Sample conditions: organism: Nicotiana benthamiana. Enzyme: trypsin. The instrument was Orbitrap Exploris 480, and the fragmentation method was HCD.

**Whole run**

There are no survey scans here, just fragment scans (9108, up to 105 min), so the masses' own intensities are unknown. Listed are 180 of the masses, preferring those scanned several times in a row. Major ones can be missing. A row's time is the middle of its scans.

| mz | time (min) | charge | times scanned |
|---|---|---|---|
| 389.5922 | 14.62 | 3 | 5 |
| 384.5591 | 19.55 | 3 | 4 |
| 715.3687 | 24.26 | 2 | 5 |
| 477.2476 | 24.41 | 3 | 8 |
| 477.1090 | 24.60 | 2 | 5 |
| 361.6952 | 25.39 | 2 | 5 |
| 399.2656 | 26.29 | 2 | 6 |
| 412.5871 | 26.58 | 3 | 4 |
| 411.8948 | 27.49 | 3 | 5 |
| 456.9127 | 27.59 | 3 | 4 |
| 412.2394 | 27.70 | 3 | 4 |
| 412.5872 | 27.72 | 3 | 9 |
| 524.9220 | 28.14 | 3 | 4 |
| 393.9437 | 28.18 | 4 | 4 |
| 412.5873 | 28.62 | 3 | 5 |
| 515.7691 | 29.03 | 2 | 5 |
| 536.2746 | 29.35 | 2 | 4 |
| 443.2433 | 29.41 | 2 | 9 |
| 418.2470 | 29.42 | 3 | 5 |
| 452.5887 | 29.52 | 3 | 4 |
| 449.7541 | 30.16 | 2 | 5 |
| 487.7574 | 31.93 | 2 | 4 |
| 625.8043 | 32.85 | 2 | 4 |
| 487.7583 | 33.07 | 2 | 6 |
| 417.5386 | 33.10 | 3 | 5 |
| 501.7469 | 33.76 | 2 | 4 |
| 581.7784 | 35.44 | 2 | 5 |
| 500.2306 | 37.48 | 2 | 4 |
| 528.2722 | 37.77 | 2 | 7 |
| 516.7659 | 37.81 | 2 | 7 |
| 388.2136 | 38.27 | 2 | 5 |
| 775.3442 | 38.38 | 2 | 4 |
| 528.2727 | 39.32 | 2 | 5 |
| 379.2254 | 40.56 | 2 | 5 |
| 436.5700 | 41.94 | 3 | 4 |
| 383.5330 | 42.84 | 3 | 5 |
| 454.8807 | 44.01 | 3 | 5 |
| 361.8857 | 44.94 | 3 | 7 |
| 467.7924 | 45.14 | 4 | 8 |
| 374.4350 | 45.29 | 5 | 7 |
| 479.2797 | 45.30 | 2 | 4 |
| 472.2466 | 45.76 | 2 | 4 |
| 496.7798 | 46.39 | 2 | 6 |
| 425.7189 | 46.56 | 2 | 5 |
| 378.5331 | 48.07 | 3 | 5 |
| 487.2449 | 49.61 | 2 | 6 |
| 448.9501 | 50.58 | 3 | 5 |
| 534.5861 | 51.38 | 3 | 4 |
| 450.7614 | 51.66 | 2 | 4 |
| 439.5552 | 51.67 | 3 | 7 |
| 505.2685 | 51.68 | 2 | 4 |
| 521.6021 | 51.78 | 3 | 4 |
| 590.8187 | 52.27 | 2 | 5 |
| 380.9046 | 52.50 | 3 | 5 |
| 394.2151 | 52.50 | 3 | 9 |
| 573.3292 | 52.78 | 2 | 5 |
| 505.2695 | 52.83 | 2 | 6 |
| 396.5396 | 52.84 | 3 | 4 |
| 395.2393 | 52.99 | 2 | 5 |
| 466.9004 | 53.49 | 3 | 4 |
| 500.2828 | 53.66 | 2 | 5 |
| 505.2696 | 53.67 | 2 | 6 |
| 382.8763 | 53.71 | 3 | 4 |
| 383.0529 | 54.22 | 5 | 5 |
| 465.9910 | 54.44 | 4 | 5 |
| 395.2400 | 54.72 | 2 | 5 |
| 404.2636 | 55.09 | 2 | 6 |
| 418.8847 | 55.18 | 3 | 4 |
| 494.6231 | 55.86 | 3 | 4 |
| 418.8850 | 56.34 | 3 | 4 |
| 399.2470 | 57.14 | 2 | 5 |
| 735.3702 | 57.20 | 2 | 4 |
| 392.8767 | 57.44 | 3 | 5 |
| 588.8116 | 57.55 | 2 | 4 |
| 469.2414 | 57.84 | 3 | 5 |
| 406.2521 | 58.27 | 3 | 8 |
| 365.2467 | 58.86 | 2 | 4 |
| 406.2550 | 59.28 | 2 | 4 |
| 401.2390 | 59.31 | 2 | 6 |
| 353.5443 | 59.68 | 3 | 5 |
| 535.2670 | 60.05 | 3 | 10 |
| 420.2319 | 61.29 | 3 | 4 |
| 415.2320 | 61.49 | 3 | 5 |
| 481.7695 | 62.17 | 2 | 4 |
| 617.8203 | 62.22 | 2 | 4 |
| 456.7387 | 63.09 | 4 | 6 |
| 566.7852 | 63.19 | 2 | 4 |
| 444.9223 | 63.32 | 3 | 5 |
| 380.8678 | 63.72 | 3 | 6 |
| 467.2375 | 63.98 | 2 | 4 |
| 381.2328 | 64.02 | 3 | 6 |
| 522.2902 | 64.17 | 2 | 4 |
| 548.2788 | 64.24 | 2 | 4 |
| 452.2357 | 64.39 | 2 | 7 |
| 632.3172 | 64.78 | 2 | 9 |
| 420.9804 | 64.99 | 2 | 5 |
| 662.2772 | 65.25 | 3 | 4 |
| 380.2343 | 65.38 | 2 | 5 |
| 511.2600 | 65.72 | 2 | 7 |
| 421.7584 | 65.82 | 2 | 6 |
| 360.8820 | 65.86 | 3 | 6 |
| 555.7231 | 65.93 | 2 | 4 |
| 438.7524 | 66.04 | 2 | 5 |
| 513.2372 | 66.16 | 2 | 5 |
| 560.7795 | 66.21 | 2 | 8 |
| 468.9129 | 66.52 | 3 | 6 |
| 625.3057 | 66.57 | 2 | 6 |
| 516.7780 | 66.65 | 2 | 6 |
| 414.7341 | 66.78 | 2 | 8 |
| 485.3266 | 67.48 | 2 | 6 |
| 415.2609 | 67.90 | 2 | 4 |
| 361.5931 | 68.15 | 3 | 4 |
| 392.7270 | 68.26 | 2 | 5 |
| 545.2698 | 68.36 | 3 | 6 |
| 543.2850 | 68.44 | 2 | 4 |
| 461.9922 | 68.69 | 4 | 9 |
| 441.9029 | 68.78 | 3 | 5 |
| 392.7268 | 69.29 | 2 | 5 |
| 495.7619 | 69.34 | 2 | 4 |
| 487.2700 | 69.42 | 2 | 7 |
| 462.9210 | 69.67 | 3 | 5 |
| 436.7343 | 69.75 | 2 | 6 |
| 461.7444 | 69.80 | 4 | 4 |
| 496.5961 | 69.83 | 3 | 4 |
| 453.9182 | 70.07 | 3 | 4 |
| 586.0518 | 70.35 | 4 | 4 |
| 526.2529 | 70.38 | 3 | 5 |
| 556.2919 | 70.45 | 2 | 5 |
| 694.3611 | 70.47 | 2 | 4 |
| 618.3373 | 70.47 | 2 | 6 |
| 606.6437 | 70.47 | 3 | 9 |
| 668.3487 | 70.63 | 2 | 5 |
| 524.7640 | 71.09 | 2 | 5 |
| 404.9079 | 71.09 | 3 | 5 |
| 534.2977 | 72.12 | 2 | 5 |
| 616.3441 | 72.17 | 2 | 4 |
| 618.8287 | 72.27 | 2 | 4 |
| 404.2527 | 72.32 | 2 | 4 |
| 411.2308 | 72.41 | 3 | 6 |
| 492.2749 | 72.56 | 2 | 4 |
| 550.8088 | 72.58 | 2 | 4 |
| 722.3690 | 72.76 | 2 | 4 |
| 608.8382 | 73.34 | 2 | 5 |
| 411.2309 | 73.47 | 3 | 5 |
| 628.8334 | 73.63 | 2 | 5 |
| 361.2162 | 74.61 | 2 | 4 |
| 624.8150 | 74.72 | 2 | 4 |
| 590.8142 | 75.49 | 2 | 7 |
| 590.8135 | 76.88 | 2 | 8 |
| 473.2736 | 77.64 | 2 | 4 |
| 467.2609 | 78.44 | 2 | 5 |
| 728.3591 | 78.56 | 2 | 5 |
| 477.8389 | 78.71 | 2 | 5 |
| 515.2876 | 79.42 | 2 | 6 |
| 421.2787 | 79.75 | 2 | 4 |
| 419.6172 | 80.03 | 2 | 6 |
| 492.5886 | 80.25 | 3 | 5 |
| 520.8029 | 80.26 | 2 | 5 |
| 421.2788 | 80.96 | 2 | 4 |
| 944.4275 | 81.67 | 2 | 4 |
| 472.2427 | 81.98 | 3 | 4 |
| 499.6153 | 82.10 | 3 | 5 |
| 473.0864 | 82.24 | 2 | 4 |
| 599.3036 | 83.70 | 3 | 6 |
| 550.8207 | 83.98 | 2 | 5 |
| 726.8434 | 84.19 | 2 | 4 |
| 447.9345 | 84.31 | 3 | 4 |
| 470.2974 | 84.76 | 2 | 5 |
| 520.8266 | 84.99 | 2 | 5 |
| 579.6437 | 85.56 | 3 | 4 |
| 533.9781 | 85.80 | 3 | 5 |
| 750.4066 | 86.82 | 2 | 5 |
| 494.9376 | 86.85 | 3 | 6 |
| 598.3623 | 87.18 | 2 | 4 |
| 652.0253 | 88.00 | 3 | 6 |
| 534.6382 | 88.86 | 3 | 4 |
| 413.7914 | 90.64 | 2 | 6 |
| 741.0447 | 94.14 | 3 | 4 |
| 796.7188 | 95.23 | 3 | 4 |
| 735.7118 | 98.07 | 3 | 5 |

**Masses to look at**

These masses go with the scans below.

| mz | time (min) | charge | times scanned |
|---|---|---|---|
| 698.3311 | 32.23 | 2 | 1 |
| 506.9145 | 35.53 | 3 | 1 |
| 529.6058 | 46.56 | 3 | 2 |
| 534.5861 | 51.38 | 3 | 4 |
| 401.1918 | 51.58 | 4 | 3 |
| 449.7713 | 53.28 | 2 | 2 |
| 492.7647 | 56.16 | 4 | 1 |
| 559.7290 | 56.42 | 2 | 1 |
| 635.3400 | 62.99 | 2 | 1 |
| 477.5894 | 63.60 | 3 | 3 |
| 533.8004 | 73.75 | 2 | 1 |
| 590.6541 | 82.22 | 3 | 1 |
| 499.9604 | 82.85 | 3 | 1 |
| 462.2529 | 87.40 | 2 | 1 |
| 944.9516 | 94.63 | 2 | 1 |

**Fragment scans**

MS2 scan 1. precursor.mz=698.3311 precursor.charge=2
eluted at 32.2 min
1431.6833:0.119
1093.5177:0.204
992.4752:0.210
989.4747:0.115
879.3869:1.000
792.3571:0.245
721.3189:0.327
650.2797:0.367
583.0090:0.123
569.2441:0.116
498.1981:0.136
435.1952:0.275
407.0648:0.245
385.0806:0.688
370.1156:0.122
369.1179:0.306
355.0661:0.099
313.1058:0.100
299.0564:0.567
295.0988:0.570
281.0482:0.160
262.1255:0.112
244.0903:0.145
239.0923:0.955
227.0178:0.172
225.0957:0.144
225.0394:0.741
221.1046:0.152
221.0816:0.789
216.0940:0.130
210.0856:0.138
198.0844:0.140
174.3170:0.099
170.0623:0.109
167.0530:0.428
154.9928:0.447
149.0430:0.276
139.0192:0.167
Peptide call: ASGSTLSAASQC[+57.0215]QK
Posterior probability: 99%
Annotation: y8 (879.3869); y5 (650.2797); y6 (721.3189); y3 (435.1952); y7 (792.3571); y9 (992.4752); y10 (1093.5177); b3-H2O (198.0844); b3 (216.0940)

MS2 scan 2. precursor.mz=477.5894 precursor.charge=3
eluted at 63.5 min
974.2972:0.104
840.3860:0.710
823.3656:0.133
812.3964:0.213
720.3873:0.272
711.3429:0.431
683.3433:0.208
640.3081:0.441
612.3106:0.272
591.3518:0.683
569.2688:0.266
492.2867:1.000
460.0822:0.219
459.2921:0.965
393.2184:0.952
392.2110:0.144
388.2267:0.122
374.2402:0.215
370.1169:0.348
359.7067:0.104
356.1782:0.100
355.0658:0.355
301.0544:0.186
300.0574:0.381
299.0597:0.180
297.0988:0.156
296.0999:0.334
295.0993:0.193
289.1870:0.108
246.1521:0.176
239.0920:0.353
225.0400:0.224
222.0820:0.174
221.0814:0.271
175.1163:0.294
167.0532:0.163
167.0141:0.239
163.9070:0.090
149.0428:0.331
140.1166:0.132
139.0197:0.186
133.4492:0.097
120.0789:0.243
Peptide call: NGRPSGAAEVVFAR
Posterior probability: 99%
Annotation: y4 (492.2867); y3 (393.2184); b9 (840.3860); y5 (591.3518); b7 (640.3081); b8 (711.3429); y1 (175.1163); a7 (612.3106); y6 (720.3873); b6 (569.2688); immonium F (120.0789); a8 (683.3433); y2 (246.1521); b9-NH3 (823.3656); b8++ (356.1782)

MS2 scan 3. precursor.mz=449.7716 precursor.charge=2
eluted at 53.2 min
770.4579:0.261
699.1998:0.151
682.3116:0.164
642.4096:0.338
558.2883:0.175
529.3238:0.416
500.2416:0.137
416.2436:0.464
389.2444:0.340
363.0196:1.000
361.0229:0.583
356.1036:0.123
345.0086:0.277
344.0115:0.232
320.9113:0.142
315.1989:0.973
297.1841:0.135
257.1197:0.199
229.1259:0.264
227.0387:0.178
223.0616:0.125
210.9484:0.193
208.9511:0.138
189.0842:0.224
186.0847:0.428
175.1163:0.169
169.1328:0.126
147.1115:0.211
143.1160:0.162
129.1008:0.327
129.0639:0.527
Peptide call: GAGALITPAK
Posterior probability: 99%
Annotation: y3 (315.1989); b2 (129.0639); y4 (416.2436); b3 (186.0847); y5 (529.3238); y6 (642.4096); y1-H2O (129.1008); a4 (229.1259); y8 (770.4579); y1 (147.1115); b4 (257.1197)

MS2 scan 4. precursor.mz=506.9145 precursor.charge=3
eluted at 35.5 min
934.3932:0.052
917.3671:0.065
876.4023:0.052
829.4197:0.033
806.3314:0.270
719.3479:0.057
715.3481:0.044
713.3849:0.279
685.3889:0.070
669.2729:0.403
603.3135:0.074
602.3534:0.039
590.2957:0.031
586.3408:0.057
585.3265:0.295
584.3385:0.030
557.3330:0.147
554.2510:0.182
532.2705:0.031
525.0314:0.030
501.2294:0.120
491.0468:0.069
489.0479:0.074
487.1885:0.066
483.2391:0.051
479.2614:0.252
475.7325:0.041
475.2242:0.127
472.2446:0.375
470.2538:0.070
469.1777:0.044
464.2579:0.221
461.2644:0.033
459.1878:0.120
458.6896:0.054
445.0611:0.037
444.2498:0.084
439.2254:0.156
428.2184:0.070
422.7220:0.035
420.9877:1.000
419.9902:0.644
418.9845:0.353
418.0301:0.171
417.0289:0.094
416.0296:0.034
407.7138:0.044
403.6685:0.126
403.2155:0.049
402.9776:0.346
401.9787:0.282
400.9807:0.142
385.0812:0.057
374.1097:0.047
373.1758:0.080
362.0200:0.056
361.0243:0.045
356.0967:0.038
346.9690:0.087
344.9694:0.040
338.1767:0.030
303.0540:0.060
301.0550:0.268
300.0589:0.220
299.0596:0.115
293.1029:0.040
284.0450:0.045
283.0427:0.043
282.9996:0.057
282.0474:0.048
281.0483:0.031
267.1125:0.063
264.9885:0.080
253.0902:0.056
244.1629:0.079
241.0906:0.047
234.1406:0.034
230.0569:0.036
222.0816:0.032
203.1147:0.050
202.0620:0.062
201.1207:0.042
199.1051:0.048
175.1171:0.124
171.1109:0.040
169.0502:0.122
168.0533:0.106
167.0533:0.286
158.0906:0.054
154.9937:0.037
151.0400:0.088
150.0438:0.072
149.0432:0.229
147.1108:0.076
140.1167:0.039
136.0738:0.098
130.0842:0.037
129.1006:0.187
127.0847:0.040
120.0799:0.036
Peptide call: RDTVIQHDDTYR
Posterior probability: 99%
Annotation: y5 (669.2729); b4 (472.2446); b5 (585.3265); b6 (713.3849); y6 (806.3314); y4 (554.2510); y3 (439.2254); a5 (557.3330); y6++ (403.6685); y1 (175.1171); y7-NH3++ (459.1878); precursor-NH3+++ (501.2294); immonium Y (136.0738); a4 (444.2498); b3 (373.1758); a6 (685.3889); y7-NH3 (917.3671); y1-NH3 (158.0906); y7-H2O++ (458.6896); y7 (934.3932); b8++ (483.2391); y2 (338.1767)

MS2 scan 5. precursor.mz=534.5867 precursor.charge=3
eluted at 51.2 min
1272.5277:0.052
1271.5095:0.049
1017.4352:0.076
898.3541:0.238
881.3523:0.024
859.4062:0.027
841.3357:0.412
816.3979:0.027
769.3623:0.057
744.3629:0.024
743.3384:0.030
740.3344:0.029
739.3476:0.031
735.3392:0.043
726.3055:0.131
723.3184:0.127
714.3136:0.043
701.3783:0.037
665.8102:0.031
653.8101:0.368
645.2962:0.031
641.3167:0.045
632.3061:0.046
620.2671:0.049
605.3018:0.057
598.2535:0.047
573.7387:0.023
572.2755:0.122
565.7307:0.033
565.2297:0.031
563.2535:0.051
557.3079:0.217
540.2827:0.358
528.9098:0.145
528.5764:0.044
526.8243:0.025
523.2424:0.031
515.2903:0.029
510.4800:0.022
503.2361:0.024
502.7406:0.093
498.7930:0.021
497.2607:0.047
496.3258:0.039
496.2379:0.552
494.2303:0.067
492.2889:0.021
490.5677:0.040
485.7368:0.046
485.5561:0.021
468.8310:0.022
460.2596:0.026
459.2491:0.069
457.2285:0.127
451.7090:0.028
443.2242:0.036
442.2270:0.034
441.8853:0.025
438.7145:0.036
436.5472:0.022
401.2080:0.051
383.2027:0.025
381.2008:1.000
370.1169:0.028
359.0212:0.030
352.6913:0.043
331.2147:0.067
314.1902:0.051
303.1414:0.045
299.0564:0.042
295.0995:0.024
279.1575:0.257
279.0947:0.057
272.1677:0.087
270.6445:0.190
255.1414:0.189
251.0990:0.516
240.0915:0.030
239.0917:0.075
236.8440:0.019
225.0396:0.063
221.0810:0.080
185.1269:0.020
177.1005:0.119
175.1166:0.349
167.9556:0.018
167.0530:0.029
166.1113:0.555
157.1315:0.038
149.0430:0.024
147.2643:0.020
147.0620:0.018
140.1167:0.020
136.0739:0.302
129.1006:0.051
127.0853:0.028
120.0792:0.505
Peptide call: DYYRQDGFPERR
Posterior probability: 99%
Annotation: y6++ (381.2008); y2++ (166.1113); y11+++ (496.2379); a2 (251.0990); immonium F (120.0792); b6 (841.3357); y10-NH3++ (653.8101); y4-NH3 (540.2827); y1 (175.1166); immonium Y (136.0739); y4++ (279.1575); b7 (898.3541); y4 (557.3079); y4-NH3++ (270.6445); precursor-NH3+++ (528.9098); b5 (726.3055); y9-NH3++ (572.2755); y8++ (502.7406); y8-NH3++ (494.2303); y2 (331.2147); b2 (279.0947); YRQD internal (563.2535); y2-NH3 (314.1902); b10 (1271.5095); b4 (598.2535); precursor-H2O+++ (528.5764); y11-NH3++ (735.3392); y5++ (352.6913); b11++ (714.3136); y7++ (438.7145); y3-NH3 (443.2242); y3 (460.2596); y10+++ (441.8853); y6-NH3 (744.3629)

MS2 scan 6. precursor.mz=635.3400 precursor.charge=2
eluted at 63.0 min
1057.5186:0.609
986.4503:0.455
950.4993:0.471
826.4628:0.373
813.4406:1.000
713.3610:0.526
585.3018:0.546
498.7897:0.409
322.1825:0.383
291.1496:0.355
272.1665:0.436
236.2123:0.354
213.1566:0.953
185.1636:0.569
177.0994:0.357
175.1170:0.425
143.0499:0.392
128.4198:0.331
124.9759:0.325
Peptide call: VLAC[+57.0215]LQQANPR
Posterior probability: 99%
Annotation: b7 (813.4406); b2 (213.1566); y9 (1057.5186); a2 (185.1636); y5 (585.3018); y6 (713.3610); y2 (272.1665); y1 (175.1170); y7 (826.4628)

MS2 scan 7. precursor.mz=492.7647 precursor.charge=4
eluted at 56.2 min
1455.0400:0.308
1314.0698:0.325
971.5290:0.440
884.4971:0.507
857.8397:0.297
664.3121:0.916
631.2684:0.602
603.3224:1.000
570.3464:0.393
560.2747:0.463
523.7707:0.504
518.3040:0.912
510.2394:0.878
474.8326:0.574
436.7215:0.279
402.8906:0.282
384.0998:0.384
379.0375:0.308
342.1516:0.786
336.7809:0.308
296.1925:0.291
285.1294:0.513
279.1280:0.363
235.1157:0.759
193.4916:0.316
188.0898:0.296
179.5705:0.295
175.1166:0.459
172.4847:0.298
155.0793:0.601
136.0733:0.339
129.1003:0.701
Peptide call: HFGPAPGVPHSHTKPFVR
Posterior probability: 99%
Annotation: y10++ (603.3224); b7 (664.3121); y4 (518.3040); b5 (510.2394); b3 (342.1516); PH internal (235.1157); GP internal (155.0793); b2 (285.1294); y7 (884.4971); y1 (175.1166); y8 (971.5290)

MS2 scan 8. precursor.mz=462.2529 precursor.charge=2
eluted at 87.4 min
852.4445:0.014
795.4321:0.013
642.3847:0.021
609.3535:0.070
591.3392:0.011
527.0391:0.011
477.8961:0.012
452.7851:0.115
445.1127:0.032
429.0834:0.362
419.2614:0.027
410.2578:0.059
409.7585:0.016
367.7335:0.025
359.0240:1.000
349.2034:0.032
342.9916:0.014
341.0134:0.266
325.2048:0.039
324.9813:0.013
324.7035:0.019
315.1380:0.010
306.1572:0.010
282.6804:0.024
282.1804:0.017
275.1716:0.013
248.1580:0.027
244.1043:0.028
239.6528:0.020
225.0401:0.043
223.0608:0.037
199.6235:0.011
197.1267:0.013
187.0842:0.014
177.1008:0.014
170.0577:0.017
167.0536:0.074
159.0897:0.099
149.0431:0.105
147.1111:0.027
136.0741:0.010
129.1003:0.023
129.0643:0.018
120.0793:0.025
Peptide call: AGWFLTTK
Posterior probability: 90%
Annotation: immonium W (159.0897); y5 (609.3535); y3 (349.2034); y2 (248.1580); y1 (147.1111); immonium F (120.0793); y1-H2O (129.1003); b2 (129.0643); y7 (852.4445); y6 (795.4321); y5-H2O (591.3392); b3 (315.1380)

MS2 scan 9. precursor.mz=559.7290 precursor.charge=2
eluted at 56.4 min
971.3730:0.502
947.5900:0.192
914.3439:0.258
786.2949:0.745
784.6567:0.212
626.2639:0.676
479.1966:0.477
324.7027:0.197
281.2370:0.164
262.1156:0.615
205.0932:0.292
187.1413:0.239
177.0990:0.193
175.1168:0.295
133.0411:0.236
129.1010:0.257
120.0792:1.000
Peptide call: FGGAC[+57.0215]FSC[+57.0215]GR
Posterior probability: 99%
Annotation: immonium F (120.0792); y6 (786.2949); y5 (626.2639); b3 (262.1156); y9 (971.3730); y4 (479.1966); y1 (175.1168); b2 (205.0932); y8 (914.3439); immonium C(cam) (133.0411); a2 (177.0990)

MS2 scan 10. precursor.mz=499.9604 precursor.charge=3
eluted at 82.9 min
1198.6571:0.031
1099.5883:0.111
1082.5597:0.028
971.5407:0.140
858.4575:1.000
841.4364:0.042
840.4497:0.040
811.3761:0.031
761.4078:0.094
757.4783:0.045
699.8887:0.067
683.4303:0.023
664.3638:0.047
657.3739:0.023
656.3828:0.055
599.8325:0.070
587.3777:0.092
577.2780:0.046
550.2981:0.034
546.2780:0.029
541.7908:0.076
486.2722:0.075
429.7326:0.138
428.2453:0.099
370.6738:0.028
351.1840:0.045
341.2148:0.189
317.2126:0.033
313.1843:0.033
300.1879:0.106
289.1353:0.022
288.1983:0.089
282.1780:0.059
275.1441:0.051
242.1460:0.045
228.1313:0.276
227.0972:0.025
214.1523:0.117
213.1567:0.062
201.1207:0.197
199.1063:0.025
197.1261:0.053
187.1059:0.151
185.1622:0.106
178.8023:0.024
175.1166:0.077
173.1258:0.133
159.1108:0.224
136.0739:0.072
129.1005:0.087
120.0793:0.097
Peptide call: VSLVQIPSKEELR
Posterior probability: 99%
Annotation: y7 (858.4575); VQ internal (228.1313); a2 (159.1108); SL internal (201.1207); LVQ internal (341.2148); b2 (187.1059); y8 (971.5407); y7++ (429.7326); SL-CO internal (173.1258); QI-CO internal (214.1523); y9 (1099.5883); LV-CO internal (185.1622); b3 (300.1879); SLVQ internal (428.2453); y6 (761.4078); y2 (288.1983); y1 (175.1166); y9-NH3++ (541.7908); y8++ (486.2722); y10++ (599.8325); y12++ (699.8887); LV internal (213.1567); b3-H2O (282.1780); y11++ (656.3828); QI internal (242.1460); y7-NH3 (841.4364); y7-H2O (840.4497); y9++ (550.2981); PSK internal (313.1843); y10 (1198.6571); y4 (546.2780); y9-NH3 (1082.5597)

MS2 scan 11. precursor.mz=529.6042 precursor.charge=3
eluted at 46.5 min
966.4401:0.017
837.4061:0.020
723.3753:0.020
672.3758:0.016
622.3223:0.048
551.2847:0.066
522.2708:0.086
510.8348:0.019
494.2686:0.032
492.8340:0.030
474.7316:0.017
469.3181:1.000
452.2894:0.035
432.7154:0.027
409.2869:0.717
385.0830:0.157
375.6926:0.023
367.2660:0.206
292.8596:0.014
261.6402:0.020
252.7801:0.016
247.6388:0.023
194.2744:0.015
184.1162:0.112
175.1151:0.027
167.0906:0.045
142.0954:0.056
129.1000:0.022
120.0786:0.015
Peptide call: LRDHVENTAGFATR
Posterior probability: 90%
Annotation: b4 (522.2708); y5 (551.2847); y6 (622.3223); y4 (494.2686); y1 (175.1151); b7++ (432.7154); y4++ (247.6388); b6++ (375.6926); y7 (723.3753); b4++ (261.6402); y8 (837.4061); b8-NH3++ (474.7316); y9 (966.4401); immonium F (120.0786)

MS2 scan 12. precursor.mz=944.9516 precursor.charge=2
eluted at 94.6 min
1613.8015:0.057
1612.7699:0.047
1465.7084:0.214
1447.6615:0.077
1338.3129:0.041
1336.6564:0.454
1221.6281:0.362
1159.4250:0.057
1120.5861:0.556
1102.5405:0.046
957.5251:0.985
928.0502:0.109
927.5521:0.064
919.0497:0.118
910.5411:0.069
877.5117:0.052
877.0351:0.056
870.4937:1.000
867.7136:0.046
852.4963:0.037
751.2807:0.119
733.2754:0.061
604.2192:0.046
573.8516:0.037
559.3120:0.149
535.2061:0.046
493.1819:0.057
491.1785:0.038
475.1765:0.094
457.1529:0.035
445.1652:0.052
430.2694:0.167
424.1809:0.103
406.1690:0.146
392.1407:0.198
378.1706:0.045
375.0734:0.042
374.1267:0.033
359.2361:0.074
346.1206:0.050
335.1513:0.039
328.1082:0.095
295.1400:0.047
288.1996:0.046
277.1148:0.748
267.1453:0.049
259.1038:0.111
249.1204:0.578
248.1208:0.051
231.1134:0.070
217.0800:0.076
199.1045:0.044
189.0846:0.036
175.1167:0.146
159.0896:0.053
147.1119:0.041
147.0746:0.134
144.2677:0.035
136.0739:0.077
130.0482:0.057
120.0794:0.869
Peptide call: EFFEDTYSPTIEAALR
Posterior probability: 99%
Annotation: y8 (870.4937); y9 (957.5251); immonium F (120.0794); b2 (277.1148); a2 (249.1204); y10 (1120.5861); y12 (1336.6564); y11 (1221.6281); y13 (1465.7084); FED internal (392.1407); y4 (430.2694); y5 (559.3120); y1 (175.1167); b3-H2O (406.1690); b6-H2O (751.2807); b2-H2O (259.1038); b3 (424.1809); EDT-H2O internal (328.1082); immonium Y (136.0739); DT internal (217.0800); y3 (359.2361); EDT internal (346.1206); FF-CO internal (267.1453); FF internal (295.1400); y14 (1612.7699); y2 (288.1996); PT internal (199.1045); DT-CO internal (189.0846)

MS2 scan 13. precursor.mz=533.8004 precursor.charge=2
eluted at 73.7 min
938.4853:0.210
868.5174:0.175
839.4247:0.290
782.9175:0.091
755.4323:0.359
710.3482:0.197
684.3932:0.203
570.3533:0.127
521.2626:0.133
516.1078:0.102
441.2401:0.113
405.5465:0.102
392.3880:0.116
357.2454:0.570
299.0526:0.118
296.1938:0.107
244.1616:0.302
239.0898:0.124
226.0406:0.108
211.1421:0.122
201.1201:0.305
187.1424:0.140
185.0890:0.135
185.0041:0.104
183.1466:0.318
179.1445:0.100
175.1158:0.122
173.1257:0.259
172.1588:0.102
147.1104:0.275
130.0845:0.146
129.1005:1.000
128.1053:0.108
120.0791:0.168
Peptide call: KVGFYDPIK
Posterior probability: 98%
Annotation: y1-H2O (129.1005); y3 (357.2454); y7 (839.4247); y1 (147.1104); y8 (938.4853); b6 (710.3482); immonium F (120.0791); y1-NH3 (130.0845); b2-NH3 (211.1421)

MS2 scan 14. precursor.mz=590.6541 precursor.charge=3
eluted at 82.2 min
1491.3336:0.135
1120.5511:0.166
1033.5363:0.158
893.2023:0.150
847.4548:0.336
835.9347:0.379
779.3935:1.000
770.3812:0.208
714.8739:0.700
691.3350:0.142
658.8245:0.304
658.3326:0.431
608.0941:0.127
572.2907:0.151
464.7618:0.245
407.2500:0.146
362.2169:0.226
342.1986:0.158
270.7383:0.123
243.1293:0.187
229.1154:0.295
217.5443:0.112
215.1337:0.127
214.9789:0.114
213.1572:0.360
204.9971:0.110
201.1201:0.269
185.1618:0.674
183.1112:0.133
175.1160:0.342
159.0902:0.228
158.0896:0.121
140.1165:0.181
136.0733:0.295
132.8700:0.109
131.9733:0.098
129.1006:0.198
Peptide call: VLELNASDDRGINVVR
Posterior probability: 90%
Annotation: y14++ (779.3935); y13++ (714.8739); a2 (185.1618); y12++ (658.3326); y15++ (835.9347); b2 (213.1572); y1 (175.1160); y8++ (464.7618); y14-H2O++ (770.3812); LE internal (243.1293); b3 (342.1986); y7++ (407.2500); y1-NH3 (158.0896)

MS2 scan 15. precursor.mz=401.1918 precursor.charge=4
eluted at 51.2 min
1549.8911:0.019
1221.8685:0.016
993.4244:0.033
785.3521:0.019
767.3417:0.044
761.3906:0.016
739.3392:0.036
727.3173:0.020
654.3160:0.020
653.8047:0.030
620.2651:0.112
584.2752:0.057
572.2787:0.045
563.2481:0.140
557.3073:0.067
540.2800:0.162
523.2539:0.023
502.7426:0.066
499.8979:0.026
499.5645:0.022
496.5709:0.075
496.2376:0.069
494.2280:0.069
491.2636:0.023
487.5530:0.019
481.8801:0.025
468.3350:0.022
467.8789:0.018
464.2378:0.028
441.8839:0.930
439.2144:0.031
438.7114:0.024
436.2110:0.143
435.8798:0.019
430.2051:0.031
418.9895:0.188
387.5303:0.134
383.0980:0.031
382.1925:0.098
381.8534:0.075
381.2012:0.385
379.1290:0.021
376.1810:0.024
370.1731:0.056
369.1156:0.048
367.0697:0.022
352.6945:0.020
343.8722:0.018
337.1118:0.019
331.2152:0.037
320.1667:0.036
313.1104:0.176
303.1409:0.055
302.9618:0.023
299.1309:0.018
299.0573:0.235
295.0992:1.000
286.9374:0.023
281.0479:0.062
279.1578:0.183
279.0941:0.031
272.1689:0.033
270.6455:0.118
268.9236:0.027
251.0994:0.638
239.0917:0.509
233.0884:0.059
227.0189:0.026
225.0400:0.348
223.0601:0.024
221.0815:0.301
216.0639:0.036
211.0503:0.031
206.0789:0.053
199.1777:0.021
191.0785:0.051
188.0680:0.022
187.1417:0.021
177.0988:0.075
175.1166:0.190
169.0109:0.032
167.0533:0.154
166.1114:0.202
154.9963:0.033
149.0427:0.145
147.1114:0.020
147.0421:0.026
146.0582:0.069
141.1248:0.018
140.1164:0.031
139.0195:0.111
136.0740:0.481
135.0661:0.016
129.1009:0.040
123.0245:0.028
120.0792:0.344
The same neutral mass as scan 5, in a different charge state and at about the same time. Shared peaks include scan 5's y4, y4++, y5++, y6++, y7++, y8++, y10+++ and y11+++.
Peptide call: DYYRQDGFPERR
Posterior probability: 99%
Annotation: y10+++ (441.8839); a2 (251.0994); immonium Y (136.0740); y6++ (381.2012); immonium F (120.0792); y2++ (166.1114); y1 (175.1166); y4++ (279.1578); y4-NH3 (540.2800); YRQD internal (563.2481); y9+++ (387.5303); y4-NH3++ (270.6455); y11+++ isotope (496.5709); y8-NH3++ (494.2280); y11+++ (496.2376); y4 (557.3073); y8++ (502.7426); y9-NH3++ (572.2787); y2 (331.2152); YR internal (320.1667); b2 (279.0941); y7-NH3++ (430.2051); y10-NH3++ (653.8047); y7++ (438.7114); y5++ (352.6945); y6 (761.3906)

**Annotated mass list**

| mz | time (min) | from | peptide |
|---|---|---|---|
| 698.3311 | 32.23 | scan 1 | ASGSTLSAASQC[+57.0215]QK |
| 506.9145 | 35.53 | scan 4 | RDTVIQHDDTYR |
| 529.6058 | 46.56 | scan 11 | LRDHVENTAGFATR |
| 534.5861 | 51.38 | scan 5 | DYYRQDGFPERR |
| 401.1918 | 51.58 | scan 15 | DYYRQDGFPERR |
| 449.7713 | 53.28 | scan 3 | GAGALITPAK |
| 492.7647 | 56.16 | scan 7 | HFGPAPGVPHSHTKPFVR |
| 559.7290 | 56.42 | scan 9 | FGGAC[+57.0215]FSC[+57.0215]GR |
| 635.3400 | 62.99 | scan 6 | VLAC[+57.0215]LQQANPR |
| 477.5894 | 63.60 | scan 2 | NGRPSGAAEVVFAR |
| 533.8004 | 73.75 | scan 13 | KVGFYDPIK |
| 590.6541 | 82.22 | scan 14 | VLELNASDDRGINVVR |
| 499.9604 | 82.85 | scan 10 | VSLVQIPSKEELR |
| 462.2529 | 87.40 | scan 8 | AGWFLTTK |
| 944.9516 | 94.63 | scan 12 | EFFEDTYSPTIEAALR |